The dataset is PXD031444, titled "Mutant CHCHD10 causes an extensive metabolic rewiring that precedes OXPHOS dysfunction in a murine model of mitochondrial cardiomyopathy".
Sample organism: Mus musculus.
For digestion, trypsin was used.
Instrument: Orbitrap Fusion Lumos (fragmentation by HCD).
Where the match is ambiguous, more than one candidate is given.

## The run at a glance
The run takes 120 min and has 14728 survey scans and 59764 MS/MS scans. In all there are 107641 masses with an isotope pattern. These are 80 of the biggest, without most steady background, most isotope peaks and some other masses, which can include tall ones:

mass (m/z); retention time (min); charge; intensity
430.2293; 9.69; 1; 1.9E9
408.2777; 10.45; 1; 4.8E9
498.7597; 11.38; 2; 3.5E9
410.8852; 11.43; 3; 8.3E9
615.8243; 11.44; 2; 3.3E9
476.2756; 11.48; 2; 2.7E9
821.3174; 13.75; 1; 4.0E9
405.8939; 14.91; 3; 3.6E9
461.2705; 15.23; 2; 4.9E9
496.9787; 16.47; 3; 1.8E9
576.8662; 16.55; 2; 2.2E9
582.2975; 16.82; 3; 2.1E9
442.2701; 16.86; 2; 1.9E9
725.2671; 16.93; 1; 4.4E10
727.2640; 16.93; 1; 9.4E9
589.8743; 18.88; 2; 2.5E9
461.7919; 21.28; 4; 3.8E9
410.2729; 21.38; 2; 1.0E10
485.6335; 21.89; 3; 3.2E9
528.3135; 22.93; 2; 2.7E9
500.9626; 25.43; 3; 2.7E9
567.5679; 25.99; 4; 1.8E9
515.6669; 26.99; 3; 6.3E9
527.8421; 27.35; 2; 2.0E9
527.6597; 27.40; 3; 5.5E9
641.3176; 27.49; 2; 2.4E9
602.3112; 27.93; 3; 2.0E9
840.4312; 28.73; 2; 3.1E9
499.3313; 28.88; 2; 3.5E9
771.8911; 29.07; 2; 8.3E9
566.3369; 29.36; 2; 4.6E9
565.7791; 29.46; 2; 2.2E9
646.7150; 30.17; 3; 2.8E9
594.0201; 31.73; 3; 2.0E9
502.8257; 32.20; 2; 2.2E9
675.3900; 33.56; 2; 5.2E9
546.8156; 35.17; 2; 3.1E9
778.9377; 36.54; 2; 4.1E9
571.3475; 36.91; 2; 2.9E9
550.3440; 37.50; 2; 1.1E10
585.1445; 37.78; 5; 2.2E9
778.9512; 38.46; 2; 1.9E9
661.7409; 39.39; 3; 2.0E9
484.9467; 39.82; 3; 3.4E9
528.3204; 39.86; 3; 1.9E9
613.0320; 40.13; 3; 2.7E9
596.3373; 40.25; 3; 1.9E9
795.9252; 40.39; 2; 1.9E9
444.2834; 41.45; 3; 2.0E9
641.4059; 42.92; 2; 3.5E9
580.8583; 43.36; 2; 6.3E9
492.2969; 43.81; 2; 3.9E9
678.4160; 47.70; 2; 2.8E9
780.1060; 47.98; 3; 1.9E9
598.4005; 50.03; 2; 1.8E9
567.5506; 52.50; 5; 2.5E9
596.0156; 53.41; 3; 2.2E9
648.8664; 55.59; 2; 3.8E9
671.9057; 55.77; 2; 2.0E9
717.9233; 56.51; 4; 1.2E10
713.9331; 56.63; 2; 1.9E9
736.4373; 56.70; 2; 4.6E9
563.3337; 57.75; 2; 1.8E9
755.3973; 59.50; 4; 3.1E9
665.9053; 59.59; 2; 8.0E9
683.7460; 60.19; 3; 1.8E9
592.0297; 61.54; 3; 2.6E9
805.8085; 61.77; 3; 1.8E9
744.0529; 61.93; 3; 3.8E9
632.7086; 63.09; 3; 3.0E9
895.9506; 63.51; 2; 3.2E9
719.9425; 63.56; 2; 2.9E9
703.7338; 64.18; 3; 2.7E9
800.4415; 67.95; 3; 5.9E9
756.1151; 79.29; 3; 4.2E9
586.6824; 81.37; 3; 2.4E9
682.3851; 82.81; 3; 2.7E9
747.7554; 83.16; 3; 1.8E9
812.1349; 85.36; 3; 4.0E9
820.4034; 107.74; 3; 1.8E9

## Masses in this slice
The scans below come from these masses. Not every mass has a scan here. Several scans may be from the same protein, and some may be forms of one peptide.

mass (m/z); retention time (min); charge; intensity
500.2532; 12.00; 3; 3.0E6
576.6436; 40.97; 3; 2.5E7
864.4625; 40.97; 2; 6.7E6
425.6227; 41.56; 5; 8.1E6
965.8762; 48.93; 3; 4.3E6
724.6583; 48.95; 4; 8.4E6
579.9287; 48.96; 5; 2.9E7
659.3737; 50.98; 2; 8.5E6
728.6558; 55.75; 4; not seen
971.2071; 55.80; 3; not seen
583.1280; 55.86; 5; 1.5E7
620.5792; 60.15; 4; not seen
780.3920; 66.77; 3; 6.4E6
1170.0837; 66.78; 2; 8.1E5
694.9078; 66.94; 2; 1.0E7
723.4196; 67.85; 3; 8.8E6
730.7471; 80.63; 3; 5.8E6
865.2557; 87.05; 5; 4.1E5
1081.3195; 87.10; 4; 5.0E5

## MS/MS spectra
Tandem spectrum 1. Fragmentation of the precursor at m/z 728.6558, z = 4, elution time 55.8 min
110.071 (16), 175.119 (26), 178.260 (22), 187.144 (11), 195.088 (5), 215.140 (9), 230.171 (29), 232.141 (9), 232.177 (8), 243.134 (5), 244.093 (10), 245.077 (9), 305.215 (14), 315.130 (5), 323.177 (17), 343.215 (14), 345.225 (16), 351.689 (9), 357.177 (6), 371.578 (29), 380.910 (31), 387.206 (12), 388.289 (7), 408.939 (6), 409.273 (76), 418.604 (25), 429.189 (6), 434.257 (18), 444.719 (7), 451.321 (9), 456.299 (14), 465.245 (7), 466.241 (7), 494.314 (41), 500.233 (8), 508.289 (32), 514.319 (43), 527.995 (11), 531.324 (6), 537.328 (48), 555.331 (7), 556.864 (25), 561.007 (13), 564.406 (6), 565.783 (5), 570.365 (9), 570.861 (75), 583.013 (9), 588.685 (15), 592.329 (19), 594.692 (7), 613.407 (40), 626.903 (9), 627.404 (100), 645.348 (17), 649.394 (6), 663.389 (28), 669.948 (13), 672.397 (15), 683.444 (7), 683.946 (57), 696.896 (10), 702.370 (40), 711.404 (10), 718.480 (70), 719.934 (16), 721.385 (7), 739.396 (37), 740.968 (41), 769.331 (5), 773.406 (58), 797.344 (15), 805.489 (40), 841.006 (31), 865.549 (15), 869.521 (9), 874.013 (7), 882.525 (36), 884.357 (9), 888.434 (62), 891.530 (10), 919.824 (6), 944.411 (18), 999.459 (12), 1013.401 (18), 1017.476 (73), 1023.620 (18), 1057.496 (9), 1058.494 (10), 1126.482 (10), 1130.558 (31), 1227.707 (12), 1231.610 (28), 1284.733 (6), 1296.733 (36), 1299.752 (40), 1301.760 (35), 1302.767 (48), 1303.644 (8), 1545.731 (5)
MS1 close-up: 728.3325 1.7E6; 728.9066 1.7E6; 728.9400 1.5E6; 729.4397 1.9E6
Call: (+304.21)-K(+304.21)H(+15.99)HLIINEATLEDAGHYAVR, unlikely or (+304.21)-K(+304.21)HH(+15.99)LIINEATLEDAGHYAVR, unlikely
Interpreted peaks under the best match: y1 at 175.119, y3 at 345.225, y4 at 508.289, y5 at 645.348, y5++ at 323.177, y6 at 702.370, y6++ at 351.689, y7 at 773.406, y7++ at 387.206, y8 at 888.434, y8++ at 444.719, y9 at 1017.476, y10 at 1130.558, y10++ at 565.783, y11 at 1231.610, y14 at 1545.731, b3++ at 514.319, b3+++ at 343.215, b4++ at 570.861, b4+++ at 380.910, b5++ at 627.404, b5+++ at 418.604, b6++ at 683.946, b6+++ at 456.299, b7++ at 740.968, b7+++ at 494.314, b8++ at 805.489, b8+++ at 537.328, b9++ at 841.006, b9+++ at 561.007, b10++ at 891.530, b10+++ at 594.692, y9-H2O at 999.459, y9-H2O++ at 500.233, b10-H2O++ at 882.525, internal TL-CO at 187.144, internal GH at 195.088, internal TL at 215.140, internal LE at 243.134, internal NE at 244.093, internal ED at 245.077, internal NEA at 315.130, internal INE at 357.177, internal AGHY at 429.189, imm H at 110.071, tag ion at 305.215

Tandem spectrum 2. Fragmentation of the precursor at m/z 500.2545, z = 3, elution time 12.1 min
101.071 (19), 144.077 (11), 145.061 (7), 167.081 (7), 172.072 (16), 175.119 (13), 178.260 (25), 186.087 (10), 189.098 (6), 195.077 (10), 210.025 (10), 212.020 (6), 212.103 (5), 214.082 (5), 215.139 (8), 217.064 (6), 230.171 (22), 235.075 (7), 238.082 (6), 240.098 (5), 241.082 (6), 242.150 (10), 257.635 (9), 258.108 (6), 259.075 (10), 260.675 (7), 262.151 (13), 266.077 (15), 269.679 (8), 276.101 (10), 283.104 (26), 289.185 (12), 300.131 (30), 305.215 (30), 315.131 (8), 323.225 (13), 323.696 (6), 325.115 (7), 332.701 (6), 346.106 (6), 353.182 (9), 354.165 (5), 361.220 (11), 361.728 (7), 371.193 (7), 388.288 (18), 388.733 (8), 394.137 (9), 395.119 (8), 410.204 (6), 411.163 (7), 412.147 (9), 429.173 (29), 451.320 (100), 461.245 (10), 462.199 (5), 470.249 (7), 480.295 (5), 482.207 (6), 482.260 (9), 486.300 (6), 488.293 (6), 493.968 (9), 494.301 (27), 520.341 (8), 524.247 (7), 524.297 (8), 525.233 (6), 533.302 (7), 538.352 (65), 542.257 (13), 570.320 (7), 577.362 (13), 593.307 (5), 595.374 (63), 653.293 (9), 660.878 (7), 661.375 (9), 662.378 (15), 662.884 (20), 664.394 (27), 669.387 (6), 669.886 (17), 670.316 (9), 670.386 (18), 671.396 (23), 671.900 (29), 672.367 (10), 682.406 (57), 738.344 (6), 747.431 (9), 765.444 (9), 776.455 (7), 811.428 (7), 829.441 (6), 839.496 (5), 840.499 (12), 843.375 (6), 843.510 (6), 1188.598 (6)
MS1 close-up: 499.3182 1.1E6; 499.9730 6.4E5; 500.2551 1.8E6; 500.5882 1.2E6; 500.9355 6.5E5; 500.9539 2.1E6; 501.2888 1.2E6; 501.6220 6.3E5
Call: NGQEIQM(+15.99)SGSK(+304.21), confident
Interpreted peaks: y1 at 451.320, y2 at 538.352, y2++ at 269.679, y3 at 595.374, y4 at 682.406, y5 at 829.441, b2 at 172.072, b3 at 300.131, b4 at 429.173, b5 at 542.257, b6 at 670.316, y2-H2O at 520.341, y2-H2O++ at 260.675, y3-H2O at 577.362, y3-H2O++ at 289.185, y4-H2O at 664.394, y4-H2O++ at 332.701, y5-CH4SO at 765.444, y5-H2O at 811.428, y6-H2O++ at 470.249, b3-NH3 at 283.104, b4-H2O at 411.163, b4-NH3 at 412.147, b5-H2O at 524.247, b5-NH3 at 525.233, b6-NH3 at 653.293, a2 at 144.077, internal SG at 145.061, internal GQ at 186.087, internal M(+15.99)S-H2O at 217.064, internal M(+15.99)S at 235.075, internal QE-H2O at 240.098, internal IQ at 242.150, internal QE at 258.108, internal QM(+15.99) at 276.101, internal GQE at 315.131, internal QEI-H2O at 353.182, internal QEI at 371.193, imm Q at 101.071, tag ion at 305.215

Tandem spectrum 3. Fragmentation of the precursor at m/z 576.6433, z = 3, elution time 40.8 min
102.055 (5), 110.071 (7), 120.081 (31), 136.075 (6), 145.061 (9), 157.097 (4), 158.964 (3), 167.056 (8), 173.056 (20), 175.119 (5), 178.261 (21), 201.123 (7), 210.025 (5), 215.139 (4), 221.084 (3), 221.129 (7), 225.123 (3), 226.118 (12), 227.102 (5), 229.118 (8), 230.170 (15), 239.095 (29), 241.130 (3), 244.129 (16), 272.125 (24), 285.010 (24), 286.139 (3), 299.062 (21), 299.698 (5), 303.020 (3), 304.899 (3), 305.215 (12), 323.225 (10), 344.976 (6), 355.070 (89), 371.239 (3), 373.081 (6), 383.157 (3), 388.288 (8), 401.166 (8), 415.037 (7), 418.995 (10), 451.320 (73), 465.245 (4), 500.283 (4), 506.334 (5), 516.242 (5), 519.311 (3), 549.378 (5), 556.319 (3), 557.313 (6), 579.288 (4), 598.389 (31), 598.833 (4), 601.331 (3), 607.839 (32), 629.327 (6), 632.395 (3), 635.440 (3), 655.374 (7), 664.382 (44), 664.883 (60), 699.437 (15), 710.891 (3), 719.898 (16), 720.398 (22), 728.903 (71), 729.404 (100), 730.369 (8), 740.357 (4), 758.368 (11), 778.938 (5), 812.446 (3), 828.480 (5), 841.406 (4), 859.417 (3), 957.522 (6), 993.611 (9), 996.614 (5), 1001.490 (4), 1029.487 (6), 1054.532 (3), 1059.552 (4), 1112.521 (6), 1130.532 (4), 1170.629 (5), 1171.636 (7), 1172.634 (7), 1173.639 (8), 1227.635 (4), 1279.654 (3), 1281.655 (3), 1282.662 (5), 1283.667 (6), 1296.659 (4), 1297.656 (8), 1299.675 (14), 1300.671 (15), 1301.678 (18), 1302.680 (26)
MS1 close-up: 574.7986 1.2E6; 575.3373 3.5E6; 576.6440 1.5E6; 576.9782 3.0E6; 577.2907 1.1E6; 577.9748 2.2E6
Call: DGVELTREETFK(+304.21), confident
Interpreted peaks: y1 at 451.320, y2 at 598.389, y2++ at 299.698, y3 at 699.437, y4 at 828.480, y5 at 957.522, y6++ at 557.313, y7++ at 607.839, y8++ at 664.382, y9++ at 728.903, b2 at 173.056, b3 at 272.125, b4 at 401.166, b9 at 1029.487, b10 at 1130.532, y7-H2O++ at 598.833, y8-H2O++ at 655.374, y9-H2O++ at 719.898, b4-H2O at 383.157, b10-H2O at 1112.521, a2 at 145.061, a3 at 244.129, a9 at 1001.490, internal GVE at 286.139, internal LTR at 371.239, internal ELTR at 500.283, internal TREE at 516.242, imm E at 102.055, imm F at 120.081, tag ion at 305.215, y8++ isotope at 664.883, y9-H2O++ isotope at 720.398, y9++ isotope at 729.404

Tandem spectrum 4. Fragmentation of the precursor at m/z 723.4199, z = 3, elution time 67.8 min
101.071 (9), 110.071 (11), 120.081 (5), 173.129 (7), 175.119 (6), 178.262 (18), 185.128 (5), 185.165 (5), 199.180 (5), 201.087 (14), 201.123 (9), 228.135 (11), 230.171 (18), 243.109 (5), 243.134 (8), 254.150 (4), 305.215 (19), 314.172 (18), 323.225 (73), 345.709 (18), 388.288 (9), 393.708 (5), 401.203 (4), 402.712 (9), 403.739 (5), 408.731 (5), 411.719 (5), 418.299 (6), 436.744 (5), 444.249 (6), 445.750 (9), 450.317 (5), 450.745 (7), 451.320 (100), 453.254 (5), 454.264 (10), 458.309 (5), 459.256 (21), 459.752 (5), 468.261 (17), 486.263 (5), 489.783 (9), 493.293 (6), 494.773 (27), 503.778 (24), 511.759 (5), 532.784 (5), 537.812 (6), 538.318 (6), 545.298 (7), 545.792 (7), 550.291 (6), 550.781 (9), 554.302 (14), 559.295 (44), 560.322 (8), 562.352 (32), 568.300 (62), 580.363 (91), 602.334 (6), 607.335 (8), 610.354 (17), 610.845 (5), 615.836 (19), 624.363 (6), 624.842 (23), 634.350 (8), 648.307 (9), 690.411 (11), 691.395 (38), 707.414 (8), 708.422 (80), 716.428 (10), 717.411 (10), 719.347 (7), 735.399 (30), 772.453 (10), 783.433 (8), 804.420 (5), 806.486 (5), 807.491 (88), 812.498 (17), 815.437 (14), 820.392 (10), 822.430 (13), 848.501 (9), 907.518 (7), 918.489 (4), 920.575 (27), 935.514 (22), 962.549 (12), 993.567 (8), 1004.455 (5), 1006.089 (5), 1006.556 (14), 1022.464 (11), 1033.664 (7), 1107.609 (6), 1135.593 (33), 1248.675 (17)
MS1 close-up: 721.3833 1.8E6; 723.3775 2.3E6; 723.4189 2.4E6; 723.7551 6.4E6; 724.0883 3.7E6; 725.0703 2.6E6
Call: (+304.21)-TSGGQSLAELIVQEK(+304.21), confident
Interpreted peaks: y1 at 451.320, y2 at 580.363, y3 at 708.422, y4 at 807.491, y5 at 920.575, y6 at 1033.664, b2 at 493.293, b4 at 607.335, b5 at 735.399, b6 at 822.430, b7 at 935.514, b8 at 1006.556, b9 at 1135.593, b10 at 1248.675, y2-H2O at 562.352, y3-H2O at 690.411, y3-NH3 at 691.395, y3-H2O++ at 345.709, y11-H2O++ at 772.453, b6-H2O at 804.420, b7-NH3 at 918.489, a7 at 907.518, precursor-H2O+++ at 717.411, internal SL-CO at 173.129, internal LA at 185.128, internal AE at 201.087, internal SL at 201.123, internal VQ at 228.135, internal GGQ at 243.109, internal EL at 243.134, internal LAE at 314.172, internal SLAE at 401.203, imm Q at 101.071, tag ion at 305.215

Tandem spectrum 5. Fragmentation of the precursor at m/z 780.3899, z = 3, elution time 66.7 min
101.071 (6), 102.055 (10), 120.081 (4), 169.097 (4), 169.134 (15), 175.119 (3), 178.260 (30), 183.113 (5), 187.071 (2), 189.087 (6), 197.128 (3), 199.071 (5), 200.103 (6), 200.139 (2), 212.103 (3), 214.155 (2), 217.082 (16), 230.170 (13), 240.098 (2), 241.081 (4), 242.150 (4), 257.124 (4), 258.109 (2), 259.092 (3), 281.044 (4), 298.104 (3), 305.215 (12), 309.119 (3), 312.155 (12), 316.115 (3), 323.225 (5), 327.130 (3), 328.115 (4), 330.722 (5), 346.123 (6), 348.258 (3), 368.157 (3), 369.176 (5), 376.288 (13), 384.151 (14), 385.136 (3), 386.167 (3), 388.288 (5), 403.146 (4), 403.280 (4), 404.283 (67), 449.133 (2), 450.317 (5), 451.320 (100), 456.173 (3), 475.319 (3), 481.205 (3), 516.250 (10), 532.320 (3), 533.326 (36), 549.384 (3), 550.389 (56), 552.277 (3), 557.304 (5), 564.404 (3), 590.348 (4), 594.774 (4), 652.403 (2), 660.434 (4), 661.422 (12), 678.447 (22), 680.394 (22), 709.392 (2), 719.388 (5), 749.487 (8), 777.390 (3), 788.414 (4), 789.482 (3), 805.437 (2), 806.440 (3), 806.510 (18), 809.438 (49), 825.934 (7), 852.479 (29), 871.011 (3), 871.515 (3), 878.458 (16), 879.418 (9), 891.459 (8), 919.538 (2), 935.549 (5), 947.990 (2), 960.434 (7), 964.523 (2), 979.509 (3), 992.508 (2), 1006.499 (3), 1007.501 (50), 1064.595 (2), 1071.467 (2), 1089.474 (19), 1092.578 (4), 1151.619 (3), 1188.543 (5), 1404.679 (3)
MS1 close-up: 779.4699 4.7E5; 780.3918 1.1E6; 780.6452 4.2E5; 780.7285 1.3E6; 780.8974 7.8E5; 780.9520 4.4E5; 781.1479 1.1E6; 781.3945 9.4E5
Call: (+304.21)-VEFEC(+47.98)EVSEEGAQVK(+304.21), probable
Interpreted peaks: y1 at 451.320, y2 at 550.389, y3 at 678.447, y4 at 749.487, y5 at 806.510, y6 at 935.549, y7 at 1064.595, y8 at 1151.619, b1 at 404.283, b2 at 533.326, b3 at 680.394, b4 at 809.438, b5 at 960.434, b6 at 1089.474, b7 at 1188.543, y3-H2O at 660.434, y3-NH3 at 661.422, y5-NH3 at 789.482, b6-H2O at 1071.467, a1 at 376.288, a3 at 652.403, internal EG at 187.071, internal SE-CO at 189.087, internal SE-H2O at 199.071, internal AQ at 200.103, internal SE at 217.082, internal EGA-H2O at 240.098, internal EE-H2O at 241.081, internal GAQ at 257.124, internal EGA at 258.109, internal EE at 259.092, internal EC(+47.98) at 281.044, internal EEG-H2O at 298.104, internal EEG at 316.115, internal SEE-H2O at 328.115, internal SEE at 346.123, internal EGAQ at 386.167, internal SEEG at 403.146, imm Q at 101.071, imm E at 102.055, imm F at 120.081, tag ion at 305.215

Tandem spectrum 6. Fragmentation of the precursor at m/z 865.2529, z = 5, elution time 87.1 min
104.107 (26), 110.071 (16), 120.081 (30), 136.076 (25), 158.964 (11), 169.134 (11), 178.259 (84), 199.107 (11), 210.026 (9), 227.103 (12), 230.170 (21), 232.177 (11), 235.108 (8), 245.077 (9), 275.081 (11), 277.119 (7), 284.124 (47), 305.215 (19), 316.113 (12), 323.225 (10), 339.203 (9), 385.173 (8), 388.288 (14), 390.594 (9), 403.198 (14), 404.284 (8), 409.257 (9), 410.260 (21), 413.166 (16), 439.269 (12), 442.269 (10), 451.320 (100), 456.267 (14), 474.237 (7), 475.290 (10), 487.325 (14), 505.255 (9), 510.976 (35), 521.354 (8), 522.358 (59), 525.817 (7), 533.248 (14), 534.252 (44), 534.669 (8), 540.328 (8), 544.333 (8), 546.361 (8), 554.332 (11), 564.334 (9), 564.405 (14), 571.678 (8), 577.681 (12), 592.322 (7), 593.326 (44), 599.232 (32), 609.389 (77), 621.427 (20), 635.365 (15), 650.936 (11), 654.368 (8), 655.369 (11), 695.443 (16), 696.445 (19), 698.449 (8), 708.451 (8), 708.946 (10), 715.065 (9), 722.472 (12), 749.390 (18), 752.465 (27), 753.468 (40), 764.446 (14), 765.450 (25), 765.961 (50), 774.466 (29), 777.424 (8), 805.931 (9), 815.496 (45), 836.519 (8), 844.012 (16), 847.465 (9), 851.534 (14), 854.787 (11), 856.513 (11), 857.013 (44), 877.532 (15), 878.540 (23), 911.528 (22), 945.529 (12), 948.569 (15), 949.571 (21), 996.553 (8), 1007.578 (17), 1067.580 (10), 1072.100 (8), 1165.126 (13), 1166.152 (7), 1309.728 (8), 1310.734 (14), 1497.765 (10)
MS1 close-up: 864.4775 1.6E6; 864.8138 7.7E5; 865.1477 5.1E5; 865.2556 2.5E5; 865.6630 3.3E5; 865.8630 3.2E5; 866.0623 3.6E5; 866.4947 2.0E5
Call: (+304.21)-VHK(+304.21)LTIDDVTPADEADYSFVPEGFAC(+57.02)NLSAK(+304.21), confident
Interpreted peaks: y1 at 451.320, y2 at 522.358, y3 at 609.389, y4 at 722.472, y5 at 836.519, y6 at 996.553, y7 at 1067.580, y11 at 1497.765, y11++ at 749.390, b1 at 404.284, b3++ at 487.325, b6++ at 650.936, b7++ at 708.451, b8++ at 765.961, b8+++ at 510.976, b9++ at 815.496, b10+++ at 577.681, b13++ at 1007.578, b14++ at 1072.100, b14+++ at 715.065, b16++ at 1165.126, b10-H2O++ at 857.013, internal PAD at 284.124, internal ADE at 316.113, internal TPAD at 385.173, internal PADE at 413.166, internal PADEAD at 599.232, imm H at 110.071, imm F at 120.081, imm Y at 136.076, tag ion at 305.215, b7++ isotope at 708.946
Likely interfering peptide: (+304.21)-STASLLATQESDVMVGPFK(+304.21) (3+), giving b3 at 564.334, y3 at 695.443, y4 at 752.465, b5 at 764.446, y5 at 851.534, b6 at 877.532, b7 at 948.569

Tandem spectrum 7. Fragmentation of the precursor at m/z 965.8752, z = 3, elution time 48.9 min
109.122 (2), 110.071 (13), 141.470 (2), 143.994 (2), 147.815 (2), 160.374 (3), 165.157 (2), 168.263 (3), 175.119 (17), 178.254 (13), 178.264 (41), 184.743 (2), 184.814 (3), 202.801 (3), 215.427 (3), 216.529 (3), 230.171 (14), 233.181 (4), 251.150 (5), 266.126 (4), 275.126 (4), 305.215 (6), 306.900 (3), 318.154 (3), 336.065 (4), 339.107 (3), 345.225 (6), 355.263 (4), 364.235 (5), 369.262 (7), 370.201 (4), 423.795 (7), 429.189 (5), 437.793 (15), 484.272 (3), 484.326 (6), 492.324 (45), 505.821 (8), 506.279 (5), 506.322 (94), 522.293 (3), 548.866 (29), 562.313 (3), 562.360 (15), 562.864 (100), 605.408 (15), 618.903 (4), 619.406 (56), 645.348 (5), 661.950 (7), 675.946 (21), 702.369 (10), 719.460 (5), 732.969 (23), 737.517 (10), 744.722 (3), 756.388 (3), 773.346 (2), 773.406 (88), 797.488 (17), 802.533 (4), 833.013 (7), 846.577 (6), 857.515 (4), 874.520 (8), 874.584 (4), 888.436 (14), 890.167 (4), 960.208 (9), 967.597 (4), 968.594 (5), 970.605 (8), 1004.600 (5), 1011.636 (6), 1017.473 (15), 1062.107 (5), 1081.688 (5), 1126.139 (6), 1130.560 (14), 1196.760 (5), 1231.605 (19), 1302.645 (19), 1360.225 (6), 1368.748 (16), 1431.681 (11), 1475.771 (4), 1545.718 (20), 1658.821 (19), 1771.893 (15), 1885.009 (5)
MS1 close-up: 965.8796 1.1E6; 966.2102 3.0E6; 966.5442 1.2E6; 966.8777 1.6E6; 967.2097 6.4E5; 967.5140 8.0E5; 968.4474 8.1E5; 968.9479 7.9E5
Call: (+304.21)-K(+304.21)HHLIINEATLEDAGHYAVR, confident
Interpreted peaks: y1 at 175.119, y3 at 345.225, y5 at 645.348, y6 at 702.369, y7 at 773.406, y8 at 888.436, y9 at 1017.473, y10 at 1130.560, y11 at 1231.605, y12 at 1302.645, y13 at 1431.681, y14 at 1545.718, y15 at 1658.821, y16 at 1771.893, b1 at 737.517, b1++ at 369.262, b2 at 874.584, b2++ at 437.793, b3 at 1011.636, b3++ at 506.322, b4++ at 562.864, b5++ at 619.406, b6++ at 675.946, b7++ at 732.969, b8++ at 797.488, b9++ at 833.013, b12++ at 1004.600, b13++ at 1062.107, b15++ at 1126.139, y7-NH3 at 756.388, b10-H2O++ at 874.520, a2 at 846.577, precursor-NH3+++ at 960.208, internal HL at 251.150, internal AGH at 266.126, internal HH at 275.126, internal HLI at 364.235, internal AGHY at 429.189, imm H at 110.071, tag ion at 305.215

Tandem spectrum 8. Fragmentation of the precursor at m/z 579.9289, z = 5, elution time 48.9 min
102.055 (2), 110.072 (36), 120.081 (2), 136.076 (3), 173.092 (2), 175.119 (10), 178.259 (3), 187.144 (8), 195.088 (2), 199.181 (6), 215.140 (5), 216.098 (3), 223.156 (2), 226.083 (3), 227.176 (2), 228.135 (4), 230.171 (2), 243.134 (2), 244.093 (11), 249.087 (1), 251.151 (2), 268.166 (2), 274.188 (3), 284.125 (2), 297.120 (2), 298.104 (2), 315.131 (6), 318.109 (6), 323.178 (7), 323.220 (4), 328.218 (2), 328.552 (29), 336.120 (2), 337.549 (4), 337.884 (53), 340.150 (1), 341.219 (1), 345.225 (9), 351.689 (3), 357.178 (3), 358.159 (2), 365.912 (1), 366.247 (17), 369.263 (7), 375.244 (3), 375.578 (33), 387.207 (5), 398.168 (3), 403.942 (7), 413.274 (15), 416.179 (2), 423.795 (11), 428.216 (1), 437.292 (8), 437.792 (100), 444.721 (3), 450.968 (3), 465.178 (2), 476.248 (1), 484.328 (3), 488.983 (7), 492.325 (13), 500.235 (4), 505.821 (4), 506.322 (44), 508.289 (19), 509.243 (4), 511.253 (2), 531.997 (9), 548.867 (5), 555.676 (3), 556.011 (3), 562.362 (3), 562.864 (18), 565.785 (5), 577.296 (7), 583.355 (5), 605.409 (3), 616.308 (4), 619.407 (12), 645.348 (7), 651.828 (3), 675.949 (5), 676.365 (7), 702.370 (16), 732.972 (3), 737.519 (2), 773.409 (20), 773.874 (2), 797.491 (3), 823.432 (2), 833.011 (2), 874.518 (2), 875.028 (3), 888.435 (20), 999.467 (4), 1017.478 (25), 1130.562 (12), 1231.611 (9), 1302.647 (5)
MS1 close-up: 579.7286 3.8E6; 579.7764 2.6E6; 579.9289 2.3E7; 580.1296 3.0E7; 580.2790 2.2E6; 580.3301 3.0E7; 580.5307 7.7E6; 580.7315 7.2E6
Same neutral mass as scan 7, in a different charge state and at about the same time. The peaks in common include that scan's y5, y6, y7, y8, y9, y10, y11 and y12.
Call: (+304.21)-K(+304.21)HHLIINEATLEDAGHYAVR, confident
Interpreted peaks: y1 at 175.119, y2 at 274.188, y3 at 345.225, y4 at 508.289, y5 at 645.348, y5++ at 323.178, y6 at 702.370, y6++ at 351.689, y7 at 773.409, y7++ at 387.207, y8 at 888.435, y8++ at 444.721, y9 at 1017.478, y9++ at 509.243, y10 at 1130.562, y10++ at 565.785, y11 at 1231.611, y11++ at 616.308, y12 at 1302.647, y12++ at 651.828, b1 at 737.519, b1++ at 369.263, b2++ at 437.792, b3++ at 506.322, b3+++ at 337.884, b4++ at 562.864, b4+++ at 375.578, b5++ at 619.407, b5+++ at 413.274, b6++ at 675.949, b6+++ at 450.968, b7++ at 732.972, b7+++ at 488.983, b8++ at 797.491, b8+++ at 531.997, b9++ at 833.011, b9+++ at 555.676, y9-H2O at 999.467, y9-H2O++ at 500.235, b10-NH3++ at 875.028, internal AT at 173.092, internal TL-CO at 187.144, internal GH at 195.088, internal LI-CO at 199.181, internal TL at 215.140, internal NE-CO at 216.098, internal HL-CO at 223.156, internal NE-H2O at 226.083, internal LI at 227.176, internal IN at 228.135, internal LE at 243.134, internal NE at 244.093, internal HL at 251.151, internal NEA-H2O at 297.120, internal NEA at 315.131, internal LED-H2O at 340.150, internal IIN at 341.219, internal INE at 357.178, internal LED at 358.159, internal NEAT at 416.179, internal INEA at 428.216, imm E at 102.055, imm H at 110.072, imm Y at 136.076, b9+++ isotope at 556.011

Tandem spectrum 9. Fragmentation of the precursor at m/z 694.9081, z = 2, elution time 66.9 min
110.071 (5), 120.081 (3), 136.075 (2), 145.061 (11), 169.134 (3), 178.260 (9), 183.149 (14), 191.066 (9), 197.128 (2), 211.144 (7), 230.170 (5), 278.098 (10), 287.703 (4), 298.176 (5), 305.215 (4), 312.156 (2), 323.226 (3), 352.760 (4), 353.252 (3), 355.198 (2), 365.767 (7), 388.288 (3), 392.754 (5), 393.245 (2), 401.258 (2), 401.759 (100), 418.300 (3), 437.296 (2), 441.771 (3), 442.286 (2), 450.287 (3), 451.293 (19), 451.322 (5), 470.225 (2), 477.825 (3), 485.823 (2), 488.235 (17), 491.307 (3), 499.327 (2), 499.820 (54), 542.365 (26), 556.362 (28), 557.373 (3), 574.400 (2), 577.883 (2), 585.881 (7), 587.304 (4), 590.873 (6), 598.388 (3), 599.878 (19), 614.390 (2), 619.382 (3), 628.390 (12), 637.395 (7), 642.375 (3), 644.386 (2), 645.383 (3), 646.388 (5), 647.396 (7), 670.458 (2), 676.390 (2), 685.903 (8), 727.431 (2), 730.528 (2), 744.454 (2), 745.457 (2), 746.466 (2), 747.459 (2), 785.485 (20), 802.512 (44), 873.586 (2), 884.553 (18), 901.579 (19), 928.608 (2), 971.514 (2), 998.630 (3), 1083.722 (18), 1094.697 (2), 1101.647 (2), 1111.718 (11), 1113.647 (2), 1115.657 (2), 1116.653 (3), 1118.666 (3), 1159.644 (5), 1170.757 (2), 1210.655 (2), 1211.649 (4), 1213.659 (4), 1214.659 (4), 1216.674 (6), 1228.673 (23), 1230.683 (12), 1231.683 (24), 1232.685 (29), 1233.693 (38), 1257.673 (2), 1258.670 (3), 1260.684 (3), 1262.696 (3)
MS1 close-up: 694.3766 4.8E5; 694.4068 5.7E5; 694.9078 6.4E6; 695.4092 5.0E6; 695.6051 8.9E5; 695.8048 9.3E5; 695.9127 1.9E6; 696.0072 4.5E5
Call: (+304.21)-LRLDVPISGD, confident
Interpreted peaks: y2 at 191.066, y3 at 278.098, y5 at 488.235, y6 at 587.304, y9 at 971.514, b1 at 418.300, b2 at 574.400, b4 at 802.512, b5 at 901.579, b5++ at 451.293, b6 at 998.630, b6++ at 499.820, b7 at 1111.718, b7++ at 556.362, b8++ at 599.878, b9++ at 628.390, y5-H2O at 470.225, b2-NH3 at 557.373, b3-NH3 at 670.458, b4-NH3 at 785.485, b5-NH3 at 884.553, b5-H2O++ at 442.286, b6-NH3++ at 491.307, b7-NH3 at 1094.697, b8-H2O++ at 590.873, b9-H2O++ at 619.382, a5 at 873.586, a7 at 1083.722, precursor-H2O++ at 685.903, internal PIS at 298.176, internal DVP at 312.156, internal PISG at 355.198, tag ion at 305.215

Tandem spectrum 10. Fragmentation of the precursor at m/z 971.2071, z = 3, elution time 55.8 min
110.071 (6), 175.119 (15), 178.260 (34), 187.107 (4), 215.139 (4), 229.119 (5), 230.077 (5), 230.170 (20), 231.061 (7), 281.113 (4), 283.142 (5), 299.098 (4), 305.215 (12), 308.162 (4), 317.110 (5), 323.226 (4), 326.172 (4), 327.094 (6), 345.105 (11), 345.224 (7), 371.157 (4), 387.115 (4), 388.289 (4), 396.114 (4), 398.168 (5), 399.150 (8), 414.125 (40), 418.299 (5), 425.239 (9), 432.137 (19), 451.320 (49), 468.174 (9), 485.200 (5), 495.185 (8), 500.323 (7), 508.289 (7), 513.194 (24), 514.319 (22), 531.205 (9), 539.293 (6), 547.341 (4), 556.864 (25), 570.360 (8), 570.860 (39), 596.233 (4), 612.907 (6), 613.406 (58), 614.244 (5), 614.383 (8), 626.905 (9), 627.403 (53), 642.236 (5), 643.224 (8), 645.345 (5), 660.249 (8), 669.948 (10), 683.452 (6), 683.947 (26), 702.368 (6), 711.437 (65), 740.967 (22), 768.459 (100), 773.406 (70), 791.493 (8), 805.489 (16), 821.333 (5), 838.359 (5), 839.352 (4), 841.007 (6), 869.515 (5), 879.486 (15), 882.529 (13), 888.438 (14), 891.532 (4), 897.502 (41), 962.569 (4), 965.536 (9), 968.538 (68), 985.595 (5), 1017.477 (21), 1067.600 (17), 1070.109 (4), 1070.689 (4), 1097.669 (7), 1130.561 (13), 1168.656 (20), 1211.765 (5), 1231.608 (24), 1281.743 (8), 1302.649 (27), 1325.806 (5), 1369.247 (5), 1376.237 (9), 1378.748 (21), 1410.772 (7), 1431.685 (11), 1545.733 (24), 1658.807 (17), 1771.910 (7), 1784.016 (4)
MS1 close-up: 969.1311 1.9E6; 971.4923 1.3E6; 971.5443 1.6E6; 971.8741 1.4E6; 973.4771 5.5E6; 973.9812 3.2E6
Call: (+304.21)-K(+304.21)H(+15.99)HLIINEATLEDAGHYAVR, unlikely or (+304.21)-K(+304.21)HH(+15.99)LIINEATLEDAGHYAVR, unlikely
Interpreted peaks under the best match: y1 at 175.119, y3 at 345.224, y4 at 508.289, y5 at 645.345, y6 at 702.368, y7 at 773.406, y8 at 888.438, y9 at 1017.477, y10 at 1130.561, y11 at 1231.608, y12 at 1302.649, y13 at 1431.685, y14 at 1545.733, y15 at 1658.807, y16 at 1771.910, b3++ at 514.319, b4++ at 570.860, b5++ at 627.403, b6++ at 683.947, b7++ at 740.967, b8++ at 805.489, b9++ at 841.007, b10++ at 891.532, b13++ at 1070.109, b19++ at 1369.247, b10-H2O++ at 882.529, precursor-NH3+++ at 965.536, imm H at 110.071, tag ion at 305.215

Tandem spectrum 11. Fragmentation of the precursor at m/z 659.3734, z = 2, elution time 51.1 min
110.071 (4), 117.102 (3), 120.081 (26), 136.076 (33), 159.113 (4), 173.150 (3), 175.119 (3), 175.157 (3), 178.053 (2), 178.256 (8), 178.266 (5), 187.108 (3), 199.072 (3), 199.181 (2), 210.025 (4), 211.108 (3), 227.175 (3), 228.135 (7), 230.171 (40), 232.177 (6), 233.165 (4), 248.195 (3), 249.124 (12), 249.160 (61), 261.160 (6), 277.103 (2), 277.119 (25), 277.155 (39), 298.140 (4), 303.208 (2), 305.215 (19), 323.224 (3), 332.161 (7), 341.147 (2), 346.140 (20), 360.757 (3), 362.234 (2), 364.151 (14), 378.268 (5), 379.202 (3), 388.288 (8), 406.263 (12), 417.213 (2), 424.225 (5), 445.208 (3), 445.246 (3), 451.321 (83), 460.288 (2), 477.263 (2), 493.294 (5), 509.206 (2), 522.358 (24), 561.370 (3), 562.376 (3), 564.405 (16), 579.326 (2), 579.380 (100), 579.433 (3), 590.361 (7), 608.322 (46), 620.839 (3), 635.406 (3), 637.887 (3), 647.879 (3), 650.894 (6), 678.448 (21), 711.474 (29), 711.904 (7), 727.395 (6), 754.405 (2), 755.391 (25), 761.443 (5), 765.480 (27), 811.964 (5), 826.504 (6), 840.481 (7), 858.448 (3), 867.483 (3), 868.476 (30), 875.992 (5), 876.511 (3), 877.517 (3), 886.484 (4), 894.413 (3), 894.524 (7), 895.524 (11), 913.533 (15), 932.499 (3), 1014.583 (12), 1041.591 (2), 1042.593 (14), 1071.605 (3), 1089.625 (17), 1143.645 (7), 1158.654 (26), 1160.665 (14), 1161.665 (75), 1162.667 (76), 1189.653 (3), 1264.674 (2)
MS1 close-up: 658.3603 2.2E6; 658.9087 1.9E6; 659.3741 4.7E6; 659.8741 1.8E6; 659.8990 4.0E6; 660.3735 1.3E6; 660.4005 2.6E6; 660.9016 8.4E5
Call: YIFESVGAK(+304.21), confident
Interpreted peaks: y1 at 451.321, y2 at 522.358, y3 at 579.380, y4 at 678.448, y5 at 765.480, y6 at 894.524, y7 at 1041.591, b2 at 277.155, b3 at 424.225, y3-H2O at 561.370, y6-H2O at 876.511, a2 at 249.160, internal VGA at 228.135, internal FES-H2O at 346.140, internal FES at 364.151, imm F at 120.081, imm Y at 136.076, tag ion at 305.215

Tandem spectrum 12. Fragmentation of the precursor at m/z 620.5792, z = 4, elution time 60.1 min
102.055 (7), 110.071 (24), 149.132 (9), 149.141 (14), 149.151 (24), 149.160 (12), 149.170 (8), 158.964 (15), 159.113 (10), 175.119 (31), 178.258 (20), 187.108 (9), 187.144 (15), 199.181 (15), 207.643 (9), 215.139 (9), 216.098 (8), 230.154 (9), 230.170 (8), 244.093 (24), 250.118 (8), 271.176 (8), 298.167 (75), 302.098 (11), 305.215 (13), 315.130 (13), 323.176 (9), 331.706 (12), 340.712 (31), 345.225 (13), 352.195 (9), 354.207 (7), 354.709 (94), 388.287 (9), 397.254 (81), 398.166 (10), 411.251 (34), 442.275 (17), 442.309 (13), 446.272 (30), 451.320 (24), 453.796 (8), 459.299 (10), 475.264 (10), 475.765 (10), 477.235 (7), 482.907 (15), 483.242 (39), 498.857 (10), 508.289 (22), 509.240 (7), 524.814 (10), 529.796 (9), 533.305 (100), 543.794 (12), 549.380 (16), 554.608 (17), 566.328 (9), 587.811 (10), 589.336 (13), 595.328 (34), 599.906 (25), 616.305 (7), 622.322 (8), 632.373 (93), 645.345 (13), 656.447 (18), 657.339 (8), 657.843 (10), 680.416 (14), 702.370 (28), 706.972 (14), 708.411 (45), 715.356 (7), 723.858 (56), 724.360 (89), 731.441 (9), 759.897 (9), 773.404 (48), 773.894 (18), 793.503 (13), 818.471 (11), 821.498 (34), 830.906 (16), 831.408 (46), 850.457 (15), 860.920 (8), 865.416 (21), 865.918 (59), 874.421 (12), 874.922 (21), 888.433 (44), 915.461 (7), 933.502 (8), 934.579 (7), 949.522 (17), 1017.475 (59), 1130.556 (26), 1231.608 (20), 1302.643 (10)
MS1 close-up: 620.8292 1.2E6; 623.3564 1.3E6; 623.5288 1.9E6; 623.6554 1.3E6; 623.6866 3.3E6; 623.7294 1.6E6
Against scan 7, this peptide measures about 416.32 Da lighter. The peaks in common include that scan's y5, y6, y7, y8, y9, y10, y11 and y12. Moved by the same mass, divided by the ion's charge: that scan's b3 to 595.328 (b2 here), b3++ to 298.167 (b2++ here), b4++ to 354.709 (b3++ here), b5++ to 411.251 (b4++ here), b7++ to 524.814 (b6++ here).
Call: (+304.21)-HH(+15.99)LIINEATLEDAGHYAVR, likely
Interpreted peaks: y1 at 175.119, y3 at 345.225, y4 at 508.289, y5 at 645.345, y5++ at 323.176, y6 at 702.370, y7 at 773.404, y8 at 888.433, y9 at 1017.475, y9++ at 509.240, y10 at 1130.556, y11 at 1231.608, y11++ at 616.305, y12 at 1302.643, b1 at 442.275, b2 at 595.328, b2++ at 298.167, b3 at 708.411, b3++ at 354.709, b4 at 821.498, b4++ at 411.251, b5 at 934.579, b6++ at 524.814, b7++ at 589.336, a3 at 680.416, a4 at 793.503, internal DAG at 244.093, internal NEA at 315.130, imm E at 102.055, imm H at 110.071, tag ion at 305.215

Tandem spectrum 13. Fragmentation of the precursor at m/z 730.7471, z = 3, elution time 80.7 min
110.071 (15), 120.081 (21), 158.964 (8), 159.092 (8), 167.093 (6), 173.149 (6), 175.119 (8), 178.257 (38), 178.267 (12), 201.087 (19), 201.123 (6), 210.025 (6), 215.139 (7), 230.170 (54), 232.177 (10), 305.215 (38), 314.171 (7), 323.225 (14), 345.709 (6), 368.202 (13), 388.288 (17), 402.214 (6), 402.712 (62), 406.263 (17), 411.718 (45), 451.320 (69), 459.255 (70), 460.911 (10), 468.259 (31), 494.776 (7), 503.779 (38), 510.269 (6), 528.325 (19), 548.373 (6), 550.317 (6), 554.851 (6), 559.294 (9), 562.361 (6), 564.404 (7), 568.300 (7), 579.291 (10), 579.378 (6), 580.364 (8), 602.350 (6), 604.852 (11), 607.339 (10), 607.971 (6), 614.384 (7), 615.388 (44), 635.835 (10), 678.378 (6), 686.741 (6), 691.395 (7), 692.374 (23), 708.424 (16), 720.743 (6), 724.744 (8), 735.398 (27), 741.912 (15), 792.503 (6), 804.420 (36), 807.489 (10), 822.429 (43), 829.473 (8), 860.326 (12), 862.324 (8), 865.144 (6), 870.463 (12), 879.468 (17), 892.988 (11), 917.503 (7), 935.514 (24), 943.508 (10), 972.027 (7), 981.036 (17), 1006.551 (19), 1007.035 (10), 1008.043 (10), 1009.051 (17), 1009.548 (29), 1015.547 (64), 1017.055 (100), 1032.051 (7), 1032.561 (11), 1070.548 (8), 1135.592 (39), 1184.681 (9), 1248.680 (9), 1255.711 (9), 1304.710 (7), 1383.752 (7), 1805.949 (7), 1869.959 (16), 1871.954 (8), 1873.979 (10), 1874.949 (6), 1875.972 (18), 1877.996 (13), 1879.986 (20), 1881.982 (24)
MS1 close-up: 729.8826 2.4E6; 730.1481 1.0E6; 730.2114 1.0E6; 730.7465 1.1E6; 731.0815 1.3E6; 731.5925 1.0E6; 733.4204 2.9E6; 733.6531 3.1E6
Call: not identified

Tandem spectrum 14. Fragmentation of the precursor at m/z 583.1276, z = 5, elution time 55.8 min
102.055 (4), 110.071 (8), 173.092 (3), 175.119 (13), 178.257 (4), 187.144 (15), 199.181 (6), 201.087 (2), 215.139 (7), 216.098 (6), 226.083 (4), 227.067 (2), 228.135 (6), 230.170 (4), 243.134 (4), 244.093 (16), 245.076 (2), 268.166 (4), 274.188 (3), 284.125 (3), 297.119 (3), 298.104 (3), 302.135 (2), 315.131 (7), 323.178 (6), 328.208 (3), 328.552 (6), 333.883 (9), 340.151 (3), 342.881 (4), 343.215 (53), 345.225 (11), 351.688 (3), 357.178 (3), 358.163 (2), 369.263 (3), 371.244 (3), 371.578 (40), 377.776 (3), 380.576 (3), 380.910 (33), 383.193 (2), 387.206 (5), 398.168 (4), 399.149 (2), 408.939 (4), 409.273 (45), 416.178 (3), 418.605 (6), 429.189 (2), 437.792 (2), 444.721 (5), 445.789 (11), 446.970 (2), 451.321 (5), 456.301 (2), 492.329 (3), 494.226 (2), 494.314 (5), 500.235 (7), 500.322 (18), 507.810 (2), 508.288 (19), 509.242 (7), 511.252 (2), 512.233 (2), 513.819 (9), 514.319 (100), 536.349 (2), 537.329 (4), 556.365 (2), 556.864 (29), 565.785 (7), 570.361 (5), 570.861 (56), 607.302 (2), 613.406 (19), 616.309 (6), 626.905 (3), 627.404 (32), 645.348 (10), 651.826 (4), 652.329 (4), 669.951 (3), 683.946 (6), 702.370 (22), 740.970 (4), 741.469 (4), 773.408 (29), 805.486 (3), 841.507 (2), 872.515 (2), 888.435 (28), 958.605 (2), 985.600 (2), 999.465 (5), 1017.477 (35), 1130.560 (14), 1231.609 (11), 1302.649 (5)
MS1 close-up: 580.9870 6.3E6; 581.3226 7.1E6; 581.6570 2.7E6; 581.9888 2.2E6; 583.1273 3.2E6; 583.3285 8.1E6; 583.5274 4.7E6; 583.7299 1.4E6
Compared with scan 8, this peptide measures about 15.99 Da heavier. Shared peaks include scan 8's y9, y9++, y10, y10++, y11, y11++, y12 and y12++. Shifted by that mass, divided by the ion's charge: that scan's b2++ to 445.789, b3++ to 514.319, b3+++ to 343.215, b4++ to 570.861, b4+++ to 380.910.
Call: (+304.21)-K(+304.21)H(+15.99)HLIINEATLEDAGHYAVR, possible or (+304.21)-K(+304.21)HH(+15.99)LIINEATLEDAGHYAVR, unlikely
Interpreted peaks under the best match: y1 at 175.119, y2 at 274.188, y3 at 345.225, y4 at 508.288, y5 at 645.348, y5++ at 323.178, y6 at 702.370, y6++ at 351.688, y7 at 773.408, y7++ at 387.206, y8 at 888.435, y8++ at 444.721, y9 at 1017.477, y9++ at 509.242, y10 at 1130.560, y10++ at 565.785, y11 at 1231.609, y11++ at 616.309, y12 at 1302.649, y12++ at 651.826, b1++ at 369.263, b2++ at 445.789, b3++ at 514.319, b3+++ at 343.215, b4++ at 570.861, b4+++ at 380.910, b5++ at 627.404, b5+++ at 418.605, b6++ at 683.946, b6+++ at 456.301, b7++ at 740.970, b7+++ at 494.314, b8++ at 805.486, b8+++ at 537.329, y9-H2O at 999.465, y9-H2O++ at 500.235, y11-H2O++ at 607.302, internal AT at 173.092, internal TL-CO at 187.144, internal EA at 201.087, internal TL at 215.139, internal NE-CO at 216.098, internal NE-H2O at 226.083, internal ED-H2O at 227.067, internal IN at 228.135, internal LE at 243.134, internal NE at 244.093, internal ED at 245.076, internal EAT-H2O at 284.125, internal NEA-H2O at 297.119, internal EAT at 302.135, internal NEA at 315.131, internal LED-H2O at 340.151, internal INE at 357.178, internal LED at 358.163, internal NEAT at 416.178, internal AGHY at 429.189, imm E at 102.055, imm H at 110.071, y12++ isotope at 652.329, b7++ isotope at 741.469

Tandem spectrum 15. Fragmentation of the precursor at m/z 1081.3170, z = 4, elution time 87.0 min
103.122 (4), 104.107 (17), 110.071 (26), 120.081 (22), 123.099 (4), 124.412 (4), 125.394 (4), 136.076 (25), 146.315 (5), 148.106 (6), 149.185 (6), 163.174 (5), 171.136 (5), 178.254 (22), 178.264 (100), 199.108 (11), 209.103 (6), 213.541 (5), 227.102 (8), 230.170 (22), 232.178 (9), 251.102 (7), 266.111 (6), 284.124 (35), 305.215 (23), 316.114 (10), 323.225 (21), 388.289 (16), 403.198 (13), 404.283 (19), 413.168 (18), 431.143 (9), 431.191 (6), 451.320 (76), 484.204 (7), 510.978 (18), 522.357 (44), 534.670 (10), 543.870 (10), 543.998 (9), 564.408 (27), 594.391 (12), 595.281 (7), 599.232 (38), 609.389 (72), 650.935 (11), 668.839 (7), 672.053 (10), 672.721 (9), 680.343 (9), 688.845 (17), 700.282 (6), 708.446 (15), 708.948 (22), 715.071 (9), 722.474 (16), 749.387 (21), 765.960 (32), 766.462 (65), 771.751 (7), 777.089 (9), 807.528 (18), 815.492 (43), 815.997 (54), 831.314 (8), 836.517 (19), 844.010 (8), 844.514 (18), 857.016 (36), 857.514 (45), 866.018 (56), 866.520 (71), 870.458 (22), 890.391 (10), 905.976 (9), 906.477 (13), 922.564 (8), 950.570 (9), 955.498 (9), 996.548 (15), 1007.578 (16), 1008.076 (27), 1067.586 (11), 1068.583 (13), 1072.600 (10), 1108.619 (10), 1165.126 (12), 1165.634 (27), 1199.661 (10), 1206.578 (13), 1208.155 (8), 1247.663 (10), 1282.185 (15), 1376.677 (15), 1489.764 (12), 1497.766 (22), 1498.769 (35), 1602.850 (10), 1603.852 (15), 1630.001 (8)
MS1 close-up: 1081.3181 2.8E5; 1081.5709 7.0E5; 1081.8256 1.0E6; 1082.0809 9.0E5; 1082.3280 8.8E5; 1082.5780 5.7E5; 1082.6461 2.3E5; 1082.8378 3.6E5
Same neutral mass as scan 6, at another charge and at about the same time. The peaks in common include scan 6's y2, y3, y4, y5, y6, y7, y11 and y11++.
Call: (+304.21)-VHK(+304.21)LTIDDVTPADEADYSFVPEGFAC(+57.02)NLSAK(+304.21), confident
Interpreted peaks: y1 at 451.320, y2 at 522.357, y3 at 609.389, y4 at 722.474, y5 at 836.517, y6 at 996.548, y7 at 1067.586, y11 at 1497.766, y11++ at 749.387, b1 at 404.283, b4++ at 543.870, b5++ at 594.391, b6++ at 650.935, b7++ at 708.446, b8++ at 765.960, b8+++ at 510.978, b9++ at 815.492, b9+++ at 543.998, b10++ at 866.018, b13++ at 1007.578, b13+++ at 672.053, b14+++ at 715.071, b16++ at 1165.126, b16+++ at 777.089, b10-H2O++ at 857.016, b10-NH3++ at 857.514, internal PAD at 284.124, internal ADE at 316.114, internal PADE at 413.168, internal DEAD at 431.143, internal PEGF at 431.191, internal PADEA at 484.204, internal PADEAD at 599.232, imm H at 110.071, imm F at 120.081, imm Y at 136.076, tag ion at 305.215, b7++ isotope at 708.948, b9++ isotope at 815.997, b10++ isotope at 866.520, b13++ isotope at 1008.076, y7 isotope at 1068.583, b16++ isotope at 1165.634, y11 isotope at 1498.769

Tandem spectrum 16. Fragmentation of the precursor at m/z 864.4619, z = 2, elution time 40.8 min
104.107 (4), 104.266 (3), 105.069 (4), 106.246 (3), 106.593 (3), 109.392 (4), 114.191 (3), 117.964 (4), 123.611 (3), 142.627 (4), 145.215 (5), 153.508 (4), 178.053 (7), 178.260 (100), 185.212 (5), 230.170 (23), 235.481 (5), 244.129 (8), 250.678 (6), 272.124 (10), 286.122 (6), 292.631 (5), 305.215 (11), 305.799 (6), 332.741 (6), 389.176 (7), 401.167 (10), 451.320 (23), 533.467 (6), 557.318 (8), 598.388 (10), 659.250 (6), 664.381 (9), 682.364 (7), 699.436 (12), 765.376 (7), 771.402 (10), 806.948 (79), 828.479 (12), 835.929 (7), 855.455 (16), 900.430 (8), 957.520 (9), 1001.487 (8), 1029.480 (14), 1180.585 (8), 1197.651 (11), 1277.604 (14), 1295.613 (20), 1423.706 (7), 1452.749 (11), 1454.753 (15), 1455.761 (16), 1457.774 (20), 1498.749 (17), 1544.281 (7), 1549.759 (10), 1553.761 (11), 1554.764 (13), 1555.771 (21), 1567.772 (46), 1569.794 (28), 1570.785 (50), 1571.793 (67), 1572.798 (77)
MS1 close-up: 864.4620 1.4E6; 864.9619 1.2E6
The same neutral mass as scan 3, in a different charge state and at about the same time. Shared peaks include that scan's b9, y1, y2, y3, y4, y5, y6++ and y8++.
Call: DGVELTREETFK(+304.21), confident
Interpreted peaks: y1 at 451.320, y2 at 598.388, y3 at 699.436, y4 at 828.479, y5 at 957.520, y6++ at 557.318, y8++ at 664.381, y11++ at 806.948, b3 at 272.124, b4 at 401.167, b7 at 771.402, b9 at 1029.480, b11 at 1277.604, y7-NH3 at 1197.651, a3 at 244.129, a9 at 1001.487, precursor-H2O++ at 855.455, tag ion at 305.215

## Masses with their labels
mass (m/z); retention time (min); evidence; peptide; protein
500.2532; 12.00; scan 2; NGQEIQM(+15.99)SGSK(+304.21); Mybpc3
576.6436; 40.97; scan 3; DGVELTREETFK(+304.21); Mybpc3
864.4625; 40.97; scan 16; DGVELTREETFK(+304.21); Mybpc3
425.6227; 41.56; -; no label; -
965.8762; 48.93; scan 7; (+304.21)-K(+304.21)HHLIINEATLEDAGHYAVR; Mybpc3
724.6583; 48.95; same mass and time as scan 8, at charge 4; (+304.21)-K(+304.21)HHLIINEATLEDAGHYAVR; Mybpc3
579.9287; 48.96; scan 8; (+304.21)-K(+304.21)HHLIINEATLEDAGHYAVR; Mybpc3
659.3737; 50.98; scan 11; YIFESVGAK(+304.21); Mybpc3
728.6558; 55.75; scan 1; (+304.21)-K(+304.21)H(+15.99)HLIINEATLEDAGHYAVR (only a guess); Mybpc3, if the peptide is right
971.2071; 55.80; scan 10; (+304.21)-K(+304.21)H(+15.99)HLIINEATLEDAGHYAVR (only a guess); Mybpc3, if the peptide is right
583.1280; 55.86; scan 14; (+304.21)-K(+304.21)H(+15.99)HLIINEATLEDAGHYAVR (uncertain); Mybpc3, if the peptide is right
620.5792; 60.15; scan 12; (+304.21)-HH(+15.99)LIINEATLEDAGHYAVR (uncertain); Mybpc3, if the peptide is right
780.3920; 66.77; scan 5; (+304.21)-VEFEC(+47.98)EVSEEGAQVK(+304.21); Mybpc3
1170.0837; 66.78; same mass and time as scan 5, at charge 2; (+304.21)-VEFEC(+47.98)EVSEEGAQVK(+304.21); Mybpc3
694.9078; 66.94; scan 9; (+304.21)-LRLDVPISGD; Mybpc3
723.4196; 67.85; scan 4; (+304.21)-TSGGQSLAELIVQEK(+304.21); Mybpc3
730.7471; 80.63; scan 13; no label; -
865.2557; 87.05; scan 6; (+304.21)-VHK(+304.21)LTIDDVTPADEADYSFVPEGFAC(+57.02)NLSAK(+304.21); Mybpc3
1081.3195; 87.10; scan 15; (+304.21)-VHK(+304.21)LTIDDVTPADEADYSFVPEGFAC(+57.02)NLSAK(+304.21); Mybpc3

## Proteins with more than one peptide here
- Scans 2, 3, 4, 5, 6, 7, 8, 9, 11, 15 and 16: 8 peptides of Myosin-binding protein C, cardiac-type (Mybpc3, O70468). These scans cover residues 395-414, 467-481, 485-496, 505-539, 594-624 and 663-672 of its 1270 residues. Scans 1, 10, 12 and 14 may belong here too.